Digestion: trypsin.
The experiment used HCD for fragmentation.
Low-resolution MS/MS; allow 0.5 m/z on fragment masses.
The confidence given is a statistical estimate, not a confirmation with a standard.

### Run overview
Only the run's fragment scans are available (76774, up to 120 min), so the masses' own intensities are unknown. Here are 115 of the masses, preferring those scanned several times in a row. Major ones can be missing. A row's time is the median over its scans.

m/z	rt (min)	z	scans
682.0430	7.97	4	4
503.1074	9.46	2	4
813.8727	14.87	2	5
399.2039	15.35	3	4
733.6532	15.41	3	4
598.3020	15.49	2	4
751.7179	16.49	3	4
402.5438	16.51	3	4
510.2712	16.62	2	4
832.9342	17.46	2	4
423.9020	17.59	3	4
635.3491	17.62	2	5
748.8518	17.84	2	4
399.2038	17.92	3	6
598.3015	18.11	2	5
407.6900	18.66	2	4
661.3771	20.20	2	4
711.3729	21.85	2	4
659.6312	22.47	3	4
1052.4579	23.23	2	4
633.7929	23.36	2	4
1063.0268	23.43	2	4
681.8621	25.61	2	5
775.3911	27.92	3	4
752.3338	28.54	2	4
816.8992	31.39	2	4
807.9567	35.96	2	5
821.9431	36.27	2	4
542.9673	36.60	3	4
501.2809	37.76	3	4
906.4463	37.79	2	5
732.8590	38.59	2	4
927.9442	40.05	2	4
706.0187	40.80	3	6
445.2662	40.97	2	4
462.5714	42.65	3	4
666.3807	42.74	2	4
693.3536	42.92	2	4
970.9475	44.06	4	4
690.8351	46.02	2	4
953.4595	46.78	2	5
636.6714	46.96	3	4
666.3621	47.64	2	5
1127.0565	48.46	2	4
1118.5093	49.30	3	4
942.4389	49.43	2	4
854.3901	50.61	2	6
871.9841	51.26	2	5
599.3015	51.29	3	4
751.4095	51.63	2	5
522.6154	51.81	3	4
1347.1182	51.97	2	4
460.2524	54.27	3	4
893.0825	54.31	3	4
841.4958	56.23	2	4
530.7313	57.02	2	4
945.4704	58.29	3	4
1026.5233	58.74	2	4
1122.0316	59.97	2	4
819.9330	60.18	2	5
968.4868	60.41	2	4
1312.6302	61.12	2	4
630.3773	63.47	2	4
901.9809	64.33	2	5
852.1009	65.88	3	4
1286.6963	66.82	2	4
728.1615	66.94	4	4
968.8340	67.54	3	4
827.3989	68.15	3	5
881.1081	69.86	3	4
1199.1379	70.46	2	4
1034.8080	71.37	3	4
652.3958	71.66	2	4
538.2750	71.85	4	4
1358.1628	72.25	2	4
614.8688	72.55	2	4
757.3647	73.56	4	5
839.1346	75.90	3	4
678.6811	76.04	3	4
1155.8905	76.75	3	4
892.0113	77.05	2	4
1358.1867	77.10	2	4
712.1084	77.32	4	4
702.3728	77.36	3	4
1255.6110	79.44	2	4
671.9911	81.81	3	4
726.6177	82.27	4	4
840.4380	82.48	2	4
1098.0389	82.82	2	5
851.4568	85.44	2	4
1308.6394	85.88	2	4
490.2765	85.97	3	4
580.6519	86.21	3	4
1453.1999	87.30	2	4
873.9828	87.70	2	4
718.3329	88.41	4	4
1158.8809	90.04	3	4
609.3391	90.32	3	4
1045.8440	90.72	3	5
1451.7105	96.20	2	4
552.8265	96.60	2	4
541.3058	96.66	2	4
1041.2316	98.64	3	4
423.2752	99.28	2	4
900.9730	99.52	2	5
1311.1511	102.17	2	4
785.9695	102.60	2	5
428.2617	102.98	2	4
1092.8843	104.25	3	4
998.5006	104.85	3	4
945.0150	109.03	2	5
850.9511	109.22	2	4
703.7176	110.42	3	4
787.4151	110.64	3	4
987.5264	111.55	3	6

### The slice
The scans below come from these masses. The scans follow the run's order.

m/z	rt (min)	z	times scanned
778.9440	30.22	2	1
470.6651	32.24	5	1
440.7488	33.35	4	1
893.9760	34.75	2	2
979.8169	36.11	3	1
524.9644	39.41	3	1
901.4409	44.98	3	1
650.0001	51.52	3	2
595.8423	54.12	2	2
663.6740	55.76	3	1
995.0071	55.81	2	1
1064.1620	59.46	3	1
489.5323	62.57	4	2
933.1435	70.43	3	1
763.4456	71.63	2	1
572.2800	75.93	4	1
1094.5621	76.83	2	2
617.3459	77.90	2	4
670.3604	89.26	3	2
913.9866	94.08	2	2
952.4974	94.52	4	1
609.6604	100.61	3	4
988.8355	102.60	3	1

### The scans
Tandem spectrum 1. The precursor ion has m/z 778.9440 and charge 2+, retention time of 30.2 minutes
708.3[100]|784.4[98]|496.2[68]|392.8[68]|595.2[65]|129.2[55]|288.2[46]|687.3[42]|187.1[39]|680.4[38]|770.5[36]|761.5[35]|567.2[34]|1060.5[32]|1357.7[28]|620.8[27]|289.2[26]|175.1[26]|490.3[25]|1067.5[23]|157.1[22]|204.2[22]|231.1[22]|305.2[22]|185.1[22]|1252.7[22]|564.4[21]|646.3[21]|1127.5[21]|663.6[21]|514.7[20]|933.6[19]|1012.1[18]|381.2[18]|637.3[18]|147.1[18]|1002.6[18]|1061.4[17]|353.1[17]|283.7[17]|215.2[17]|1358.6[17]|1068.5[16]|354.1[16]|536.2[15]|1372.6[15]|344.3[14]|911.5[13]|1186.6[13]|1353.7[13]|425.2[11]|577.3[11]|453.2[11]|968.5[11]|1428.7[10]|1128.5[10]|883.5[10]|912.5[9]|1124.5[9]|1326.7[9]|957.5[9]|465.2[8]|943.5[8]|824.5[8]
What each peak is: 147.1 = y1, 204.2 = y2, 305.2 = y3, 490.3 = y5, 646.3 = y7, 1186.6 = y12, 1372.6 = y14, 687.3 = y14^2, 185.1 = b2, 911.5 = b9, 968.5 = b10, 1067.5 = b11, 1252.7 = b13, 1353.7 = b14, 129.2 = y1-18, 187.1 = y2-17, 288.2 = y3-17, 157.1 = a2, 883.5 = a9, 912.5 = b9 13C, 1068.5 = b11 13C
Proposed sequence: AISVGDRIVGVGQTGK (confidence 98%)

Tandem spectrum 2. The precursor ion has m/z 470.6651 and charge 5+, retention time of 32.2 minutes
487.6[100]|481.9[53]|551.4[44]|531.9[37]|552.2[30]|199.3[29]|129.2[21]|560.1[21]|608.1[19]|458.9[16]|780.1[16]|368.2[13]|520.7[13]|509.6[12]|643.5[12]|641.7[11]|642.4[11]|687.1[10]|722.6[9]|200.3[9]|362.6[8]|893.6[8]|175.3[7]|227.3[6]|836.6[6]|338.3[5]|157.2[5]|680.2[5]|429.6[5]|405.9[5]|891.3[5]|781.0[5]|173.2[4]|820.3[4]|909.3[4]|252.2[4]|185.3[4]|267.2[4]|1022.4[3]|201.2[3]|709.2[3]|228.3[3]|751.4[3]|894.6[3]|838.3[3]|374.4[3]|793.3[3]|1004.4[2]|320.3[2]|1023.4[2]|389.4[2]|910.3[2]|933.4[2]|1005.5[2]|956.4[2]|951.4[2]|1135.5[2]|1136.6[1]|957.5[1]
What each peak is: 175.3 = y1, 389.4 = y3, 458.9 = y9^2, 487.6 = y10^2, 551.4 = y11^2, 368.2 = y11^3, 608.1 = y12^2, 643.5 = y13^2, 687.1 = y14^2, 722.6 = y15^2, 481.9 = y15^3, 780.1 = y16^2, 520.7 = y16^3, 836.6 = y17^2, 893.6 = y18^2, 641.7 = y19^3, 227.3 = b2, 1135.5 = b11, 642.4 = y6-17, 199.3 = a2, 1136.6 = b11 13C
Proposed sequence: LLAEHNLDASAIKGTGVGGRLTR (confidence 99%)

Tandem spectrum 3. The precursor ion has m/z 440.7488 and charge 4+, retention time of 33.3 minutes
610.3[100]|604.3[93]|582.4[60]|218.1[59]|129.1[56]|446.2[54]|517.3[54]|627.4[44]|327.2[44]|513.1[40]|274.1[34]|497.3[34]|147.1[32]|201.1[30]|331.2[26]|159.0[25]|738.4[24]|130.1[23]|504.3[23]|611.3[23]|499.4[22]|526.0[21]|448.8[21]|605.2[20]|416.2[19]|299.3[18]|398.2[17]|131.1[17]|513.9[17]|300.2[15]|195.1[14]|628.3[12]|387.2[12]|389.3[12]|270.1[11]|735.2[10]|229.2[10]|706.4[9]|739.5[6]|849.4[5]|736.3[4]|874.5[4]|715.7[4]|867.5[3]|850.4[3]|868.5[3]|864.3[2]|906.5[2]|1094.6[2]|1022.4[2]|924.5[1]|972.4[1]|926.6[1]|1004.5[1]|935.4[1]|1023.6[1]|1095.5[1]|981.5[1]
What each peak is: 147.1 = y1, 218.1 = y2, 331.2 = y3, 446.2 = y4, 517.3 = y5, 604.3 = y6, 735.2 = y7, 864.3 = y8, 1022.4 = y10, 327.2 = b3, 497.3 = b5, 610.3 = b6, 738.4 = b7, 398.2 = b8^2, 448.8 = b9^2, 513.1 = b10^2, 715.7 = b14^2, 201.1 = y2-17, 389.3 = b8-18^2, 504.3 = b10-18^2, 706.4 = b14-18^2, 299.3 = a3, 582.4 = a6, 129.1 = a1 or y1-18, 605.2 = y6 13C, 611.3 = b6 13C, 736.3 = y7 13C, 739.5 = b7 13C
Proposed sequence: RGLLGIKGTEMSADIAK (confidence 99%)

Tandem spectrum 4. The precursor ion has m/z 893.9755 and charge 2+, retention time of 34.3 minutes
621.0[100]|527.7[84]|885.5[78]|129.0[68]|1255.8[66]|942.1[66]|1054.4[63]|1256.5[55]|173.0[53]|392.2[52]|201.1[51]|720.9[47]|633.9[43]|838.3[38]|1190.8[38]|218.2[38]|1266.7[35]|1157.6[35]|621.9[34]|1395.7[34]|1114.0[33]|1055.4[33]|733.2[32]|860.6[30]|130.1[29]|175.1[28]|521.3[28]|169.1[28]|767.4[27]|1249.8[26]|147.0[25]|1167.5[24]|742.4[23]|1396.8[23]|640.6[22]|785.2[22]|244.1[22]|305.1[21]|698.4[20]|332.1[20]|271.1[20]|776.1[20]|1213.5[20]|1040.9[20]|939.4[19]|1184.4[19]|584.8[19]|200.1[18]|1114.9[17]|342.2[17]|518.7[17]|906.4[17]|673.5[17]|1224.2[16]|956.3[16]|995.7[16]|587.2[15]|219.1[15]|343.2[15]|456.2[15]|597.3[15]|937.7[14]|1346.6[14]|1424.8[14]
What each peak is: 147.0 = y1, 218.2 = y2, 305.1 = y3, 392.2 = y4, 521.3 = y5, 733.2 = y7, 1190.8 = y12, 1346.6 = y14, 597.3 = b5, 767.4 = b7, 838.3 = b8, 939.4 = b9, 1054.4 = b10, 527.7 = b10^2, 1167.5 = b11, 1266.7 = b12, 633.9 = b12^2, 1395.7 = b13, 698.4 = b13^2, 200.1 = y2-18, 129.0 = a1 or y1-18, 742.4 = y15^2 or b14^2, 1055.4 = b10 13C, 1396.8 = b13 13C
Proposed sequence: RFHGVGLATDIVESSAK (confidence 99%)

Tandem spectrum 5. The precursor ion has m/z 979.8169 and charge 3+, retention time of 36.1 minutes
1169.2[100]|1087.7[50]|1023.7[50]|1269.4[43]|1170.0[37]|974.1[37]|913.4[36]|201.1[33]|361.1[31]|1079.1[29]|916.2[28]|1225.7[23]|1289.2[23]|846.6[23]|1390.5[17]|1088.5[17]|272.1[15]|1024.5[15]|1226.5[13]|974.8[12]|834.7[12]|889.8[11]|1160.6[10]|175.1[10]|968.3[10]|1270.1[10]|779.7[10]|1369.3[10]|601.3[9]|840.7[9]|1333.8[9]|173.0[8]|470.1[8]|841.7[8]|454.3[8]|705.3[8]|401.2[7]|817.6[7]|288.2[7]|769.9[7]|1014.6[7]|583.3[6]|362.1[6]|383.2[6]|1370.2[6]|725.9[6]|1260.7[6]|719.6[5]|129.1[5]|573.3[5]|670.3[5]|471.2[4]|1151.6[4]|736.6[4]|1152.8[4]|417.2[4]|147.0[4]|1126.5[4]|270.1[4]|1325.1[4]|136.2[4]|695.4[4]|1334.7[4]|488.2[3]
What each peak is: 175.1 = y1, 361.1 = y3, 670.3 = y6, 705.3 = y13^2, 769.9 = y14^2, 834.7 = y15^2, 916.2 = y16^2, 1023.7 = y18^2, 1087.7 = y19^2, 1169.2 = y20^2, 779.7 = y20^3, 1225.7 = y21^2, 817.6 = y21^3, 1269.4 = y22^2, 846.6 = y22^3, 1333.8 = y23^2, 889.8 = y23^3, 1369.3 = y24^2, 913.4 = y24^3, 201.1 = b2, 272.1 = b3, 401.2 = b4, 488.2 = b5, 601.3 = b6, 1289.2 = b23^2, 1151.6 = y11-17, 1014.6 = y18-18^2, 470.1 = b5-18, 583.3 = b6-18, 173.0 = a2, 573.3 = a6, 840.7 = y22-18^3 or y22-17^3, 974.1 = precursor-18^3, 136.2 = Imm-Y, 362.1 = y3 13C
Proposed sequence: AEAESLYQSKYEELQITAGRHGDSVR (confidence 99%)

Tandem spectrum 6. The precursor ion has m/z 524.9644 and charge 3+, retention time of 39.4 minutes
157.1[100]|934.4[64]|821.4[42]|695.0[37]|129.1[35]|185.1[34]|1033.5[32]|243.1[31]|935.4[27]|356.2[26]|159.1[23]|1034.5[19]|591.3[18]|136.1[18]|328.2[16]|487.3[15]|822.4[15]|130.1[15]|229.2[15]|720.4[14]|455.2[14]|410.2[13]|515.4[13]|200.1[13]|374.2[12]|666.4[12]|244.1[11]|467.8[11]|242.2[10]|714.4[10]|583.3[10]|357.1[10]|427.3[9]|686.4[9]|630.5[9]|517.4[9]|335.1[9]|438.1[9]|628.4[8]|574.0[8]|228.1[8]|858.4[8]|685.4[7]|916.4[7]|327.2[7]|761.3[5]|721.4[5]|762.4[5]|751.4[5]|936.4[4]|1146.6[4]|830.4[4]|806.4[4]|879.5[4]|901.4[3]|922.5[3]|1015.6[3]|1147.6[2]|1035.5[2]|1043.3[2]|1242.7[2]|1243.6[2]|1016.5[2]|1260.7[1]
What each peak is: 335.1 = y3, 591.3 = y6, 720.4 = y7, 821.4 = y8, 934.4 = y9, 467.8 = y9^2, 1033.5 = y10, 517.4 = y10^2, 1146.6 = y11, 574.0 = y11^2, 1260.7 = y12, 666.4 = y13^2, 695.0 = y14^2, 751.4 = y15^2, 185.1 = b2, 242.2 = b3, 714.4 = b15^2, 129.1 = y1-18, 916.4 = y9-18, 1015.6 = y10-18, 1242.7 = y12-18, 410.2 = b5-17, 157.1 = a2, 427.3 = b9^2 or b5, 721.4 = y7 13C, 822.4 = y8 13C, 935.4 = y9 13C, 1016.5 = y10-18 13C, 1034.5 = y10 13C, 1147.6 = y11 13C, 1243.6 = y12-18 13C
Proposed sequence: ALGANLVLTEGAKGMK (confidence 99%)

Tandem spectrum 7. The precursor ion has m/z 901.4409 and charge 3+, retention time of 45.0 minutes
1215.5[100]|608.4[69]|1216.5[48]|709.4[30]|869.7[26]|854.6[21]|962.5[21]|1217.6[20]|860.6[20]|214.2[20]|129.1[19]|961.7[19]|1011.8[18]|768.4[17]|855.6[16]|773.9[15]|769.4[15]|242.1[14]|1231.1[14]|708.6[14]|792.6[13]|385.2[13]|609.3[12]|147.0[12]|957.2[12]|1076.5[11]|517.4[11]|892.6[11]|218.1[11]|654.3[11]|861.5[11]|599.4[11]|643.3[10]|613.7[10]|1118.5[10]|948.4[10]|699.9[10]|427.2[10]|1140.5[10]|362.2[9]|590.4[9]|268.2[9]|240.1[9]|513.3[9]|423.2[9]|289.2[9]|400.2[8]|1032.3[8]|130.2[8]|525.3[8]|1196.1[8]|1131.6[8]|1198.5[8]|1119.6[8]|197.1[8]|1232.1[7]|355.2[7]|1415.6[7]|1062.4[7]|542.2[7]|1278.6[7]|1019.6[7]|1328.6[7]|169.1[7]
What each peak is: 147.0 = y1, 362.2 = y4, 590.4 = y6, 948.4 = y9, 1118.5 = y11, 1215.5 = y12, 608.4 = y12^2, 1328.6 = y13, 1231.1 = y24^2, 242.1 = b2, 792.6 = b15^2, 129.1 = y1-18, 1198.5 = y12-17, 709.4 = y21-18^3, 542.2 = b5-17, 214.2 = a2, 643.3 = y19^3 or b12-18^2, 1119.6 = y11 13C, 1216.5 = y12 13C
Proposed sequence: QLTESSEEAKEAAIPGLNEDEVASGK (confidence 90%)

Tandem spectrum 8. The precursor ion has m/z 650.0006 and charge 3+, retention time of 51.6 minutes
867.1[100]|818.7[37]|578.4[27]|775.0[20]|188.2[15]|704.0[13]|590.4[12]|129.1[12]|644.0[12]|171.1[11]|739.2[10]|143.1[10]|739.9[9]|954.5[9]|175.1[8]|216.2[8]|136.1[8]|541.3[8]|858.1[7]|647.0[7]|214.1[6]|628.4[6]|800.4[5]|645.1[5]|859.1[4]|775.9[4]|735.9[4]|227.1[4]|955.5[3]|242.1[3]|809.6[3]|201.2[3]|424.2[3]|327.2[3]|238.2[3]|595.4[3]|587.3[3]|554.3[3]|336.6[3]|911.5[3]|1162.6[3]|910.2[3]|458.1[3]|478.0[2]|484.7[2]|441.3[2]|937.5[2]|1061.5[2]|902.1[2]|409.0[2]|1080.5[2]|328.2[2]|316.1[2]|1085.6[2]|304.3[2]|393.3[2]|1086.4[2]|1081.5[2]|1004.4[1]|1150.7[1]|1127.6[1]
What each peak is: 175.1 = y1, 590.4 = y10^2, 647.0 = y11^2, 704.0 = y12^2, 739.2 = y13^2, 775.0 = y14^2, 818.7 = y15^2, 867.1 = y16^2, 578.4 = y16^3, 216.2 = b2, 541.3 = y4-18, 1162.6 = y10-17, 735.9 = b15-18^2, 188.2 = a2, 644.0 = precursor-18^3, 136.1 = Imm-Y
Proposed sequence: NTPSAANISAYADIVRER (confidence 99%)

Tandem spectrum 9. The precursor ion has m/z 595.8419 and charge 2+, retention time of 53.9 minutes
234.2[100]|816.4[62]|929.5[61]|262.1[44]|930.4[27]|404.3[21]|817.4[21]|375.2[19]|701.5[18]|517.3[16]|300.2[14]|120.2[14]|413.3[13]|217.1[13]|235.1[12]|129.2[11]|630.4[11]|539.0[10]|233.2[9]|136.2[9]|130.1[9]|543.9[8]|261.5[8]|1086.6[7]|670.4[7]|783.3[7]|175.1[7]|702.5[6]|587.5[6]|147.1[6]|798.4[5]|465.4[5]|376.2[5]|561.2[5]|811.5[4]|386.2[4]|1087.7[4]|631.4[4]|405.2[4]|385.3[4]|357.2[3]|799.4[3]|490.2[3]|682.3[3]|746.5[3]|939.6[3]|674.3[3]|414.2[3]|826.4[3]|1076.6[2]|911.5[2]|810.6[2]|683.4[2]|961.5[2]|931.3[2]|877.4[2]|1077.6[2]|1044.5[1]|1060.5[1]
What each peak is: 147.1 = y1, 404.3 = y3, 517.3 = y4, 630.4 = y5, 701.5 = y6, 816.4 = y7, 929.5 = y8, 465.4 = y8^2, 1076.6 = y9, 539.0 = y9^2, 262.1 = b2, 375.2 = b3, 490.2 = b4, 561.2 = b5, 674.3 = b6, 1044.5 = b9, 129.2 = y1-18, 386.2 = y3-18, 798.4 = y7-18, 911.5 = y8-18, 357.2 = b3-18, 234.2 = a2, 120.2 = Imm-F, 376.2 = b3 13C, 405.2 = y3 13C, 631.4 = y5 13C, 702.5 = y6 13C, 817.4 = y7 13C, 930.4 = y8 13C, 1077.6 = y9 13C
Proposed sequence: NFIDAIIKEK (confidence 99%)

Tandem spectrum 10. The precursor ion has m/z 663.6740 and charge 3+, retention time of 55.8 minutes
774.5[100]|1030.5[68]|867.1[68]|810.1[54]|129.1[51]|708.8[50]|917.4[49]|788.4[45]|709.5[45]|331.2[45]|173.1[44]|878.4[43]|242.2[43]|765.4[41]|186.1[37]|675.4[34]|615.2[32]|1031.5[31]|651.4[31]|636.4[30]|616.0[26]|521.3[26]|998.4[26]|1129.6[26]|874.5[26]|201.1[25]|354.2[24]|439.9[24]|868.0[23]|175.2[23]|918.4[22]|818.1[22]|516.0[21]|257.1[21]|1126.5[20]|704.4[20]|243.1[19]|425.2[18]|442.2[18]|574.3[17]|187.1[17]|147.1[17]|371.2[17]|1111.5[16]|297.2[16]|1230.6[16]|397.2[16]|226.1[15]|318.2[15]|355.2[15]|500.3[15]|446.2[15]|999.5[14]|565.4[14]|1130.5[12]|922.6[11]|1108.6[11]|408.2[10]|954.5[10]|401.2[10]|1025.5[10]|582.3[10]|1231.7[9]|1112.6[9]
What each peak is: 175.2 = y1, 331.2 = y3, 446.2 = y4, 574.3 = y5, 675.4 = y6, 788.4 = y7, 917.4 = y8, 1030.5 = y9, 516.0 = y9^2, 1129.6 = y10, 565.4 = y10^2, 1230.6 = y11, 651.4 = y12^2, 774.5 = y14^2, 810.1 = y15^2, 867.1 = y16^2, 257.1 = b3, 371.2 = b4, 186.1 = b4^2, 442.2 = b5, 354.2 = b4-17, 425.2 = b5-17, 129.1 = b2 or b3^2, 708.8 = y13^2 or b14^2, 918.4 = y8 13C, 1031.5 = y9 13C, 1130.5 = y10 13C, 1231.7 = y11 13C
Proposed sequence: AGQNAMDATVLEITKDGVR (confidence 99%)

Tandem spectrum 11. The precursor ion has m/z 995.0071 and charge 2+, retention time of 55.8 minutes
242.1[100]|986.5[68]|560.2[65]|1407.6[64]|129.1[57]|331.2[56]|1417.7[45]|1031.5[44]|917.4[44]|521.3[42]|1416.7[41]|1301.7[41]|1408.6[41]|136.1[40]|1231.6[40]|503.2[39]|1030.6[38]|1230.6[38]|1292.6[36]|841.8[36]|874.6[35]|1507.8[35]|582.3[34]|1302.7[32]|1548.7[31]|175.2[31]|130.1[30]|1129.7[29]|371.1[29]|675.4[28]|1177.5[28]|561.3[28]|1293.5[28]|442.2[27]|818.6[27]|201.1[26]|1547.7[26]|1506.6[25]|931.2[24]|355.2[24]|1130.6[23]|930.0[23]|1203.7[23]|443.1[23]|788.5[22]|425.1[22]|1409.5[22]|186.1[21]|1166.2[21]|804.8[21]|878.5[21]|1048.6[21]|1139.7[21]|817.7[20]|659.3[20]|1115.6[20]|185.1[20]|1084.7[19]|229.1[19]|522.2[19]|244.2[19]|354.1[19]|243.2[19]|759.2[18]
The same neutral mass as scan 10, in a different charge state and at about the same time. Shared peaks include that scan's y1, y3, y6, y7, y8, y9, y10 and y11.
What each peak is: 175.2 = y1, 331.2 = y3, 675.4 = y6, 788.5 = y7, 917.4 = y8, 1030.6 = y9, 1129.7 = y10, 1230.6 = y11, 1301.7 = y12, 1416.7 = y13, 1547.7 = y14, 129.1 = b2, 371.1 = b4, 442.2 = b5, 759.2 = b8, 354.1 = b4-17, 425.1 = b5-17, 229.1 = a3, 1130.6 = y10 13C, 1302.7 = y12 13C, 1417.7 = y13 13C
Proposed sequence: AGQNAMDATVLEITKDGVR (confidence 99%)

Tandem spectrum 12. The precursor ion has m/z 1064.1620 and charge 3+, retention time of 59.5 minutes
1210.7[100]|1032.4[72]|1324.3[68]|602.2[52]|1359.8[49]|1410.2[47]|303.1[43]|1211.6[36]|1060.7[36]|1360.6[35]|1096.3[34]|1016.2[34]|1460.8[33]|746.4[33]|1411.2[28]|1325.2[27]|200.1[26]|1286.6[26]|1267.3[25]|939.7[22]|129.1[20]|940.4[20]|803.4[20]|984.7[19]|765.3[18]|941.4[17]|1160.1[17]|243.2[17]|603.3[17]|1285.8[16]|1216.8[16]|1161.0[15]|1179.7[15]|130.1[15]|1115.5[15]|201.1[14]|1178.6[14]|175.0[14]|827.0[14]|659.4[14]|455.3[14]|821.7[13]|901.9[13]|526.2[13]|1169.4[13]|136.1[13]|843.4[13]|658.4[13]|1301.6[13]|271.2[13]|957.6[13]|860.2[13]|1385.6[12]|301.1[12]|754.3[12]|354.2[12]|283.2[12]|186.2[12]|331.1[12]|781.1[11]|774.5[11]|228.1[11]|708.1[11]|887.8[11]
What each peak is: 175.0 = y1, 303.1 = y2, 803.4 = y7, 1032.4 = y9, 939.7 = y17^2, 1060.7 = y19^2, 1096.3 = y20^2, 1160.1 = y21^2, 1210.7 = y22^2, 1267.3 = y23^2, 1324.3 = y24^2, 1359.8 = y25^2, 1410.2 = y26^2, 1460.8 = y27^2, 200.1 = b3, 271.2 = b4, 658.4 = b8, 354.2 = b5-18, 455.3 = b6-18, 526.2 = b7-18, 754.3 = b9-17, 243.2 = a4
Proposed sequence: AAGATTANITQAIEQ(+0.98)MRGGESVNDQGAEDQR (confidence 75%); AAGATTANITQAIEQMRGGESVN(+0.98)DQGAEDQR (confidence 10%)
Same sequence; the site is what is uncertain.

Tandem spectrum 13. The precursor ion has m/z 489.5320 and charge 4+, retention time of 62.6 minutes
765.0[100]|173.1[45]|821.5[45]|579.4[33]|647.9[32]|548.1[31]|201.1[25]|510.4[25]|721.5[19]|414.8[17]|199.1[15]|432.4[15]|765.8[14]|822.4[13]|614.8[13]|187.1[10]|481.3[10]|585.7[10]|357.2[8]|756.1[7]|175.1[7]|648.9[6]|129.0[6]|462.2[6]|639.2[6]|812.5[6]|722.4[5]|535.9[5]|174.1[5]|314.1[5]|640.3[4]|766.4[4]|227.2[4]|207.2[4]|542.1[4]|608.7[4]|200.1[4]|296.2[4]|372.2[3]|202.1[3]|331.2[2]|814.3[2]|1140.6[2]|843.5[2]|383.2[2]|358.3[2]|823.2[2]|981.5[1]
What each peak is: 175.1 = y1, 357.2 = y5^2, 414.8 = y6^2, 535.9 = y8^2, 579.4 = y9^2, 647.9 = y10^2, 432.4 = y10^3, 721.5 = y11^2, 481.3 = y11^3, 765.0 = y12^2, 510.4 = y12^3, 821.5 = y13^2, 548.1 = y13^3, 585.7 = y14^3, 614.8 = y15^3, 201.1 = b2, 314.1 = b3, 812.5 = y13-18^2, 296.2 = b3-18, 173.1 = a2
Proposed sequence: LSIISFHSLEDRIVK(+42.01)R (confidence 85%)

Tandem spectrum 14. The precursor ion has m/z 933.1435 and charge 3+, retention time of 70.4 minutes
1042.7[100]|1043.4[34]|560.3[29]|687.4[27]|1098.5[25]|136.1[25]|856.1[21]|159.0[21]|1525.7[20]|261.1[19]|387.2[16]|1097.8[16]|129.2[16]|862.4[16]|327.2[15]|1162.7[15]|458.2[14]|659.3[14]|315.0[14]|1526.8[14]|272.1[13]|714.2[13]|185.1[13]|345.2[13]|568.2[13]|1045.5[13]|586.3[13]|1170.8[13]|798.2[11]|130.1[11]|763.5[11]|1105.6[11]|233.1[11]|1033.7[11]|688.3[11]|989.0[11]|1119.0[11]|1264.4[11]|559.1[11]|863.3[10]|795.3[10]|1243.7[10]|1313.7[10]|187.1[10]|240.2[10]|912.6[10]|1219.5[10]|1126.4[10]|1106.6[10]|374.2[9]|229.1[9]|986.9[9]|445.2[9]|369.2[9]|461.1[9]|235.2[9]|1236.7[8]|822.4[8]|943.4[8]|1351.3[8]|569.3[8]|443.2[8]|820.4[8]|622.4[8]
What each peak is: 461.1 = y4, 687.4 = y6, 943.4 = y8, 1313.7 = y11, 1525.7 = y13, 763.5 = y13^2, 820.4 = y14^2, 856.1 = y15^2, 912.6 = y16^2, 1042.7 = y18^2, 1170.8 = y20^2, 272.1 = b3, 387.2 = b4, 458.2 = b5, 586.3 = b6, 714.2 = b7, 443.2 = y4-18, 369.2 = b4-18, 568.2 = b6-18, 862.4 = b16-18^2, 136.1 = Imm-Y, 688.3 = y6 13C, 1526.8 = y13 13C
Proposed sequence: SAIDAQQPYIANPDAWLKQPENISK (confidence 99%)

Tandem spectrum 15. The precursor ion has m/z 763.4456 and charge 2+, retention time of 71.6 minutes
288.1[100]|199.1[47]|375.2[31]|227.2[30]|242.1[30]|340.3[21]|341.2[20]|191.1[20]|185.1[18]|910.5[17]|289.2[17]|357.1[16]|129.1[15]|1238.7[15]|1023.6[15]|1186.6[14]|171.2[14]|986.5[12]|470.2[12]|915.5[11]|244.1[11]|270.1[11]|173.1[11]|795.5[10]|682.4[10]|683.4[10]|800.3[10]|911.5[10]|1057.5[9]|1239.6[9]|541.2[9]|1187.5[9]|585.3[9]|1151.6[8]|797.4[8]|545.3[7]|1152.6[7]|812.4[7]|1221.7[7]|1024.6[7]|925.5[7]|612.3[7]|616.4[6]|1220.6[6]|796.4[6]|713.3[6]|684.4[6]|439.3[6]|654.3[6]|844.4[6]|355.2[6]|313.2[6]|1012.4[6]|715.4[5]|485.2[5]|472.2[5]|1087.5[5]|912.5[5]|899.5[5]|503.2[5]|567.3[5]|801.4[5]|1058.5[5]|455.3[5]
What each peak is: 191.1 = y2, 288.1 = y3, 375.2 = y4, 503.2 = y5, 616.4 = y6, 844.4 = y8, 1087.5 = y10, 1186.6 = y11, 227.2 = b2, 340.3 = b3, 439.3 = b4, 567.3 = b5, 682.4 = b6, 795.5 = b7, 910.5 = b8, 1023.6 = b9, 1151.6 = b10, 1238.7 = b11, 173.1 = y2-18, 270.1 = y3-18, 357.1 = y4-18, 485.2 = y5-18, 713.3 = y7-18, 1220.6 = b11-18, 1221.7 = b11-17, 199.1 = a2, 654.3 = a6, 796.4 = b7 13C, 911.5 = b8 13C, 1024.6 = b9 13C, 1152.6 = b10 13C, 1187.5 = y11 13C, 1239.6 = b11 13C
Proposed sequence: LLLVKDIDIQSPTA (confidence 75%); LLIVKDIDIQSPTA (confidence 20%)
These differ only by I and L, which have the same mass.

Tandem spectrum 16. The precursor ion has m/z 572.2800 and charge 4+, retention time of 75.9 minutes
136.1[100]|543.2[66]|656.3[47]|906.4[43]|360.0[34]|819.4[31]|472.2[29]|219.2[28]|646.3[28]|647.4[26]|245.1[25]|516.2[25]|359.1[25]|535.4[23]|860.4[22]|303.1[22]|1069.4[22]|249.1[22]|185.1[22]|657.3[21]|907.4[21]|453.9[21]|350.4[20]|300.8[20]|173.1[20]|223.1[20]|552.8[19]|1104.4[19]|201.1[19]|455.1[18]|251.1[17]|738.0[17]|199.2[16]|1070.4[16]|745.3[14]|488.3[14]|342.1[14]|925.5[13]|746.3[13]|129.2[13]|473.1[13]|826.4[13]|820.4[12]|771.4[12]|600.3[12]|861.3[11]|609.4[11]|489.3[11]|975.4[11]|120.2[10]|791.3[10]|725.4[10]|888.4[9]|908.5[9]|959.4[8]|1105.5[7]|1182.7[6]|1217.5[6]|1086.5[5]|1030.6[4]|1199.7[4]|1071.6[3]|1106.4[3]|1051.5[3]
What each peak is: 472.2 = y4, 543.2 = y5, 656.3 = y6, 819.4 = y7, 906.4 = y8, 453.9 = y8^2, 1069.4 = y9, 535.4 = y9^2, 1182.7 = y10, 771.4 = y13^2, 303.1 = b2, 646.3 = b5, 745.3 = b6, 860.4 = b7, 975.4 = b8, 488.3 = b8^2, 1104.4 = b9, 552.8 = b9^2, 1217.5 = b10, 609.4 = b10^2, 888.4 = y8-18, 1051.5 = y9-18, 1086.5 = b9-18, 600.3 = b10-18^2, 725.4 = b12-18^2, 136.1 = Imm-Y, 657.3 = y6 13C, 820.4 = y7 13C, 861.3 = b7 13C, 907.4 = y8 13C, 1105.5 = b9 13C
Proposed sequence: (+43.01)-MKTIEVDDELYSYIASHTK (confidence 35%); MK(+43.01)TIEVDDELYSYIASHTK (confidence 10%)
Same sequence; the site is what is uncertain.

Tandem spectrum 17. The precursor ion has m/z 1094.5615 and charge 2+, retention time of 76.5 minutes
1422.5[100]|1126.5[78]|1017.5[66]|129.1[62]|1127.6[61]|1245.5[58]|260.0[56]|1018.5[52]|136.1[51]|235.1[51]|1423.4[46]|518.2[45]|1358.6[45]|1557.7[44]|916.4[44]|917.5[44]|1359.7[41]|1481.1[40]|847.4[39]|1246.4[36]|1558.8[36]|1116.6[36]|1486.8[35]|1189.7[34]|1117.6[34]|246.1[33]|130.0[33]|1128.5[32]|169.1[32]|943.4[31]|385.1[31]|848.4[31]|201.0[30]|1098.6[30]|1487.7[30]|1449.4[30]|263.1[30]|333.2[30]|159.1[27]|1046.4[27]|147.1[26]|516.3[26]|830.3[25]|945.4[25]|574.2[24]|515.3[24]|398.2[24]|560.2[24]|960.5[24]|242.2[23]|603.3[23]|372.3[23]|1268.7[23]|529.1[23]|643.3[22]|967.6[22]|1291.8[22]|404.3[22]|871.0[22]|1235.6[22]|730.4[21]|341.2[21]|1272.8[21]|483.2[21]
What each peak is: 246.1 = y2, 515.3 = y5, 643.3 = y7, 730.4 = y8, 916.4 = y10, 1017.5 = y11, 1116.6 = y12, 1245.5 = y13, 1358.6 = y14, 1486.8 = y15, 1557.7 = y16, 260.0 = b2, 518.2 = b4, 830.3 = b7, 943.4 = b8, 1098.6 = y12-18, 242.2 = b2-18, 603.3 = a5, 1018.5 = y11 13C, 1246.4 = y13 13C, 1359.7 = y14 13C, 1487.7 = y15 13C, 1558.8 = y16 13C
Proposed sequence: MQEEIAQLEVTGESGAGLVKV (confidence 99%)

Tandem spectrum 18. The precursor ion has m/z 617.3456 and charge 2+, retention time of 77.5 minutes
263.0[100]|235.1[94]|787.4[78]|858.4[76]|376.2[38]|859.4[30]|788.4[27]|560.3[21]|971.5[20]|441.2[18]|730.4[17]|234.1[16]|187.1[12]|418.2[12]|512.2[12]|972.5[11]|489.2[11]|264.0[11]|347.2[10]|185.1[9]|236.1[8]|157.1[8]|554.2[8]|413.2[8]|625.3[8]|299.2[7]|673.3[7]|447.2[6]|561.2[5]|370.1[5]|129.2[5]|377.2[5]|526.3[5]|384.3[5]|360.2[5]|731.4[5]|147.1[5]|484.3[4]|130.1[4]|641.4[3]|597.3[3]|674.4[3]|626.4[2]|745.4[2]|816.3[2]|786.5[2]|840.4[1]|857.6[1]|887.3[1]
Relative to scan 9, this peptide measures about 43.01 Da heavier. Shared peaks include scan 9's y1. Moved by the same mass: scan 9's y3 to 447.2, y4 to 560.3, y5 to 673.3, y7 to 859.4.
What each peak is: 147.1 = y1, 447.2 = y3, 560.3 = y4, 673.3 = y5, 859.4 = y7, 787.4 = b7, 234.1 = a2, 347.2 = a3, 788.4 = b7 13C
Proposed sequence: NFIDAIIK(+43.01)EK (confidence 90%)

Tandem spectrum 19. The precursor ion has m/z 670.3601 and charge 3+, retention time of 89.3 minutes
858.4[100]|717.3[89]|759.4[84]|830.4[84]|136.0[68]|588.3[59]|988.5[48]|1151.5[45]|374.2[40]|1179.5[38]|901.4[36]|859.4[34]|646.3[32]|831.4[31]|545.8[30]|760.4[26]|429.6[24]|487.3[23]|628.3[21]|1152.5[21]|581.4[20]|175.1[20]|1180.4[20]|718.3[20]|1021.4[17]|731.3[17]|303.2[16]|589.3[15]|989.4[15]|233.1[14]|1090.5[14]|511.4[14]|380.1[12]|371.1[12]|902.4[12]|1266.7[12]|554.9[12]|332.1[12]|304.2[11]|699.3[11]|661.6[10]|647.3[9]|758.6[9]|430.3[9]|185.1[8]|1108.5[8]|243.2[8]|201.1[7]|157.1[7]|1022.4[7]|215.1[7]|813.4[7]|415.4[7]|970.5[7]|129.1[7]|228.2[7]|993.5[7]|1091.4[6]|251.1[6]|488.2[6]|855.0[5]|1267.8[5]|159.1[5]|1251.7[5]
What each peak is: no assignments
Proposed sequence: none found

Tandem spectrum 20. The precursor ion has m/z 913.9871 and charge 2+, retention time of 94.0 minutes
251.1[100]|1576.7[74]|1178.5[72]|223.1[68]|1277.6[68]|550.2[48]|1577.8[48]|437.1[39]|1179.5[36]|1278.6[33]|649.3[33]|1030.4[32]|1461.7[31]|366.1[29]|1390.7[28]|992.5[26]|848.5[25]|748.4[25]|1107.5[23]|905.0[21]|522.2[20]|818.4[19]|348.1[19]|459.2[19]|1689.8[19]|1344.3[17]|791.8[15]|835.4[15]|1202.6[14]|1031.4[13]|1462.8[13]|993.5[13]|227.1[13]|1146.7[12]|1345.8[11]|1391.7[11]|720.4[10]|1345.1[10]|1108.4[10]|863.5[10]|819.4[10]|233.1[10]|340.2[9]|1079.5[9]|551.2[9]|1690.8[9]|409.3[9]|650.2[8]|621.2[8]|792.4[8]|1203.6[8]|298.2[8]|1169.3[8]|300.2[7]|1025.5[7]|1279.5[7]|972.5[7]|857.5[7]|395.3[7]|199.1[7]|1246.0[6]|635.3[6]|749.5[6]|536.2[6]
What each peak is: 635.3 = y5, 748.4 = y6, 863.5 = y7, 992.5 = y8, 1107.5 = y9, 1178.5 = y10, 1277.6 = y11, 1390.7 = y12, 1461.7 = y13, 1576.7 = y14, 1689.8 = y15, 251.1 = b2, 366.1 = b3, 437.1 = b4, 550.2 = b5, 649.3 = b6, 720.4 = b7, 835.4 = b8, 1079.5 = b10, 848.5 = b15^2, 227.1 = y2-18, 233.1 = b2-18, 348.1 = b3-18, 223.1 = a2, 522.2 = a5, 621.2 = a6, 905.0 = precursor-18^2, 551.2 = b5 13C, 650.2 = b6 13C, 749.5 = y6 13C, 993.5 = y8 13C, 1108.4 = y9 13C, 1179.5 = y10 13C, 1278.6 = y11 13C, 1391.7 = y12 13C, 1462.8 = y13 13C, 1577.8 = y14 13C, 1690.8 = y15 13C
Proposed sequence: HLDALVADEDLSRFIL (confidence 99%)

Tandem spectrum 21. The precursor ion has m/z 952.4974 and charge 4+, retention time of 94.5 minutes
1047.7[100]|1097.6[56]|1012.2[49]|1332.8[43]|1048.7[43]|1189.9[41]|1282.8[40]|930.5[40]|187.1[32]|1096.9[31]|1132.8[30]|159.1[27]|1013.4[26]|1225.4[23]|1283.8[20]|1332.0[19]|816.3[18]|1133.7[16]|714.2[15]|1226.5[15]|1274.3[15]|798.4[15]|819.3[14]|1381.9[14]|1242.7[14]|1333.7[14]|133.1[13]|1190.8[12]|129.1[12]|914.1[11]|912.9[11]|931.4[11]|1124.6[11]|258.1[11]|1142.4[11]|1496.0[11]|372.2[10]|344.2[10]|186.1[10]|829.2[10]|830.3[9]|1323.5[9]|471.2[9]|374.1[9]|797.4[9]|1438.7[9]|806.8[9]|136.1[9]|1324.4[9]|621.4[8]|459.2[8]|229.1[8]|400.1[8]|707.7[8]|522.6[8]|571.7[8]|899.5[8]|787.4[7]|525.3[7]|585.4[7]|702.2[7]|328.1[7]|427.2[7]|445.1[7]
What each peak is: 374.1 = y3, 930.5 = y17^2, 1012.2 = y18^2, 1047.7 = y19^2, 1096.9 = y20^2, 187.1 = b2, 258.1 = b3, 372.2 = b4, 459.2 = b5, 787.4 = b8, 1225.4 = b24^2, 129.1 = y1-18, 229.1 = y2-17, 159.1 = a2, 344.2 = a4, 136.1 = Imm-Y
Proposed sequence: SVANSQSIDLVVDANTVAYNSSDVKDITADVLKQVK (confidence 90%)

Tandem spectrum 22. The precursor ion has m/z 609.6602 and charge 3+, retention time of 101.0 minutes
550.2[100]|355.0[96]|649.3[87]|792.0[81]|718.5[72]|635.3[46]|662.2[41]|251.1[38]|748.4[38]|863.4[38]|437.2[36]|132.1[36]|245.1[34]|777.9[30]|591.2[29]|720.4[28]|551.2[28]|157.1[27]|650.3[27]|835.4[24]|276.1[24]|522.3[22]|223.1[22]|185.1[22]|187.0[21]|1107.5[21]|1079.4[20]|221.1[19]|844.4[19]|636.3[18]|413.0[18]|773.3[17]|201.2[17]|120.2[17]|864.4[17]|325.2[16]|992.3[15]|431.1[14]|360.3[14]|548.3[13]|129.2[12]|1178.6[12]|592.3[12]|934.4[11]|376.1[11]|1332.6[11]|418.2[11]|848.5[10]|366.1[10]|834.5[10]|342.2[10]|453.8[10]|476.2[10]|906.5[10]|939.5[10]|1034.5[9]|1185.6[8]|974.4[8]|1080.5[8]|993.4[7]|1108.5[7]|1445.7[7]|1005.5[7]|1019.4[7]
The same neutral mass as scan 20, at another charge, but 7 min later. Recurring here: scan 20's b10, b15^2, y5, y6, y7, y8, y9 and y10.
What each peak is: 132.1 = y1, 245.1 = y2, 548.3 = y4, 635.3 = y5, 748.4 = y6, 863.4 = y7, 992.3 = y8, 1107.5 = y9, 1178.6 = y10, 251.1 = b2, 366.1 = b3, 437.2 = b4, 550.2 = b5, 276.1 = b5^2, 649.3 = b6, 325.2 = b6^2, 720.4 = b7, 835.4 = b8, 418.2 = b8^2, 1079.4 = b10, 718.5 = b13^2, 792.0 = b14^2, 848.5 = b15^2, 974.4 = y8-18, 223.1 = a2, 120.2 = Imm-F, 551.2 = b5 13C, 636.3 = y5 13C, 650.3 = b6 13C, 864.4 = y7 13C, 993.4 = y8 13C, 1080.5 = b10 13C, 1108.5 = y9 13C
Proposed sequence: HLDALVADEDLSRFIL (confidence 99%)

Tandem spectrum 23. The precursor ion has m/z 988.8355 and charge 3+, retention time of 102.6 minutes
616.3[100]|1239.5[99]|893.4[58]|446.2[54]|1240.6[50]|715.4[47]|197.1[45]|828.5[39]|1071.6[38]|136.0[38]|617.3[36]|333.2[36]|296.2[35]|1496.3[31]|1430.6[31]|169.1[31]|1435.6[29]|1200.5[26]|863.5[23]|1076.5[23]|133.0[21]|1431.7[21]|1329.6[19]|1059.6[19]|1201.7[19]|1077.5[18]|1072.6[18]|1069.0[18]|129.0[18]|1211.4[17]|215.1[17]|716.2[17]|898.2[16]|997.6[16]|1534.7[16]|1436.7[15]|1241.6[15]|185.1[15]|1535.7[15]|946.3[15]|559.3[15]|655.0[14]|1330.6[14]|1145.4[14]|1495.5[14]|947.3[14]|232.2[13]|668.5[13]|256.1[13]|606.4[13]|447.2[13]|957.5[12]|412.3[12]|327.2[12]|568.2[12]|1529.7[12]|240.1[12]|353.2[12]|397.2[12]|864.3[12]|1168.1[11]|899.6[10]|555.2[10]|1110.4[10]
What each peak is: 232.2 = y2, 333.2 = y3, 446.2 = y4, 559.3 = y5, 616.3 = y6, 715.4 = y7, 828.5 = y8, 957.5 = y9, 1071.6 = y10, 1200.5 = y11, 1329.6 = y12, 1430.6 = y13, 1529.7 = y14, 863.5 = y16^2, 1076.5 = b10, 1239.5 = b11, 1435.6 = b13, 1534.7 = b14, 1069.0 = b19^2, 215.1 = a2 or y2-17, 136.0 = Imm-Y, 447.2 = y4 13C, 617.3 = y6 13C, 716.2 = y7 13C, 1072.6 = y10 13C, 1077.5 = b10 13C, 1201.7 = y11 13C, 1240.6 = b11 13C, 1330.6 = y12 13C, 1431.7 = y13 13C, 1436.7 = b13 13C, 1535.7 = b14 13C
Proposed sequence: ELTERN(+0.98)GFAGYPVVTEENELVGIITGR (confidence 85%)

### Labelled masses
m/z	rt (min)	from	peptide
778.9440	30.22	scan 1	AISVGDRIVGVGQTGK
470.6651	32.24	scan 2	LLAEHNLDASAIKGTGVGGRLTR
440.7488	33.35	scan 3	RGLLGIKGTEMSADIAK
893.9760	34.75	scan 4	RFHGVGLATDIVESSAK
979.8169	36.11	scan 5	AEAESLYQSKYEELQITAGRHGDSVR
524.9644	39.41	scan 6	ALGANLVLTEGAKGMK
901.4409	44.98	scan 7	QLTESSEEAKEAAIPGLNEDEVASGK
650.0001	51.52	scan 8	NTPSAANISAYADIVRER
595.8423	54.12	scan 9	NFIDAIIKEK
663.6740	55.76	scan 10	AGQNAMDATVLEITKDGVR
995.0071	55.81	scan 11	AGQNAMDATVLEITKDGVR
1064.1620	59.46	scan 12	AAGATTANITQAIEQ(+0.98)MRGGESVNDQGAEDQR (site uncertain)
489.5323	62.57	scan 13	LSIISFHSLEDRIVK(+42.01)R
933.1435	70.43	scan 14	SAIDAQQPYIANPDAWLKQPENISK
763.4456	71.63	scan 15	LLLVKDIDIQSPTA (I or L uncertain)
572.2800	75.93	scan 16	(+43.01)-MKTIEVDDELYSYIASHTK (only a guess)
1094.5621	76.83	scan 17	MQEEIAQLEVTGESGAGLVKV
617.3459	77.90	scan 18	NFIDAIIK(+43.01)EK
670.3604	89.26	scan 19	unknown
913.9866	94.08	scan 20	HLDALVADEDLSRFIL
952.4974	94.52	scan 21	SVANSQSIDLVVDANTVAYNSSDVKDITADVLKQVK
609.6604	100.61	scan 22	HLDALVADEDLSRFIL
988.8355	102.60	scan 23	ELTERN(+0.98)GFAGYPVVTEENELVGIITGR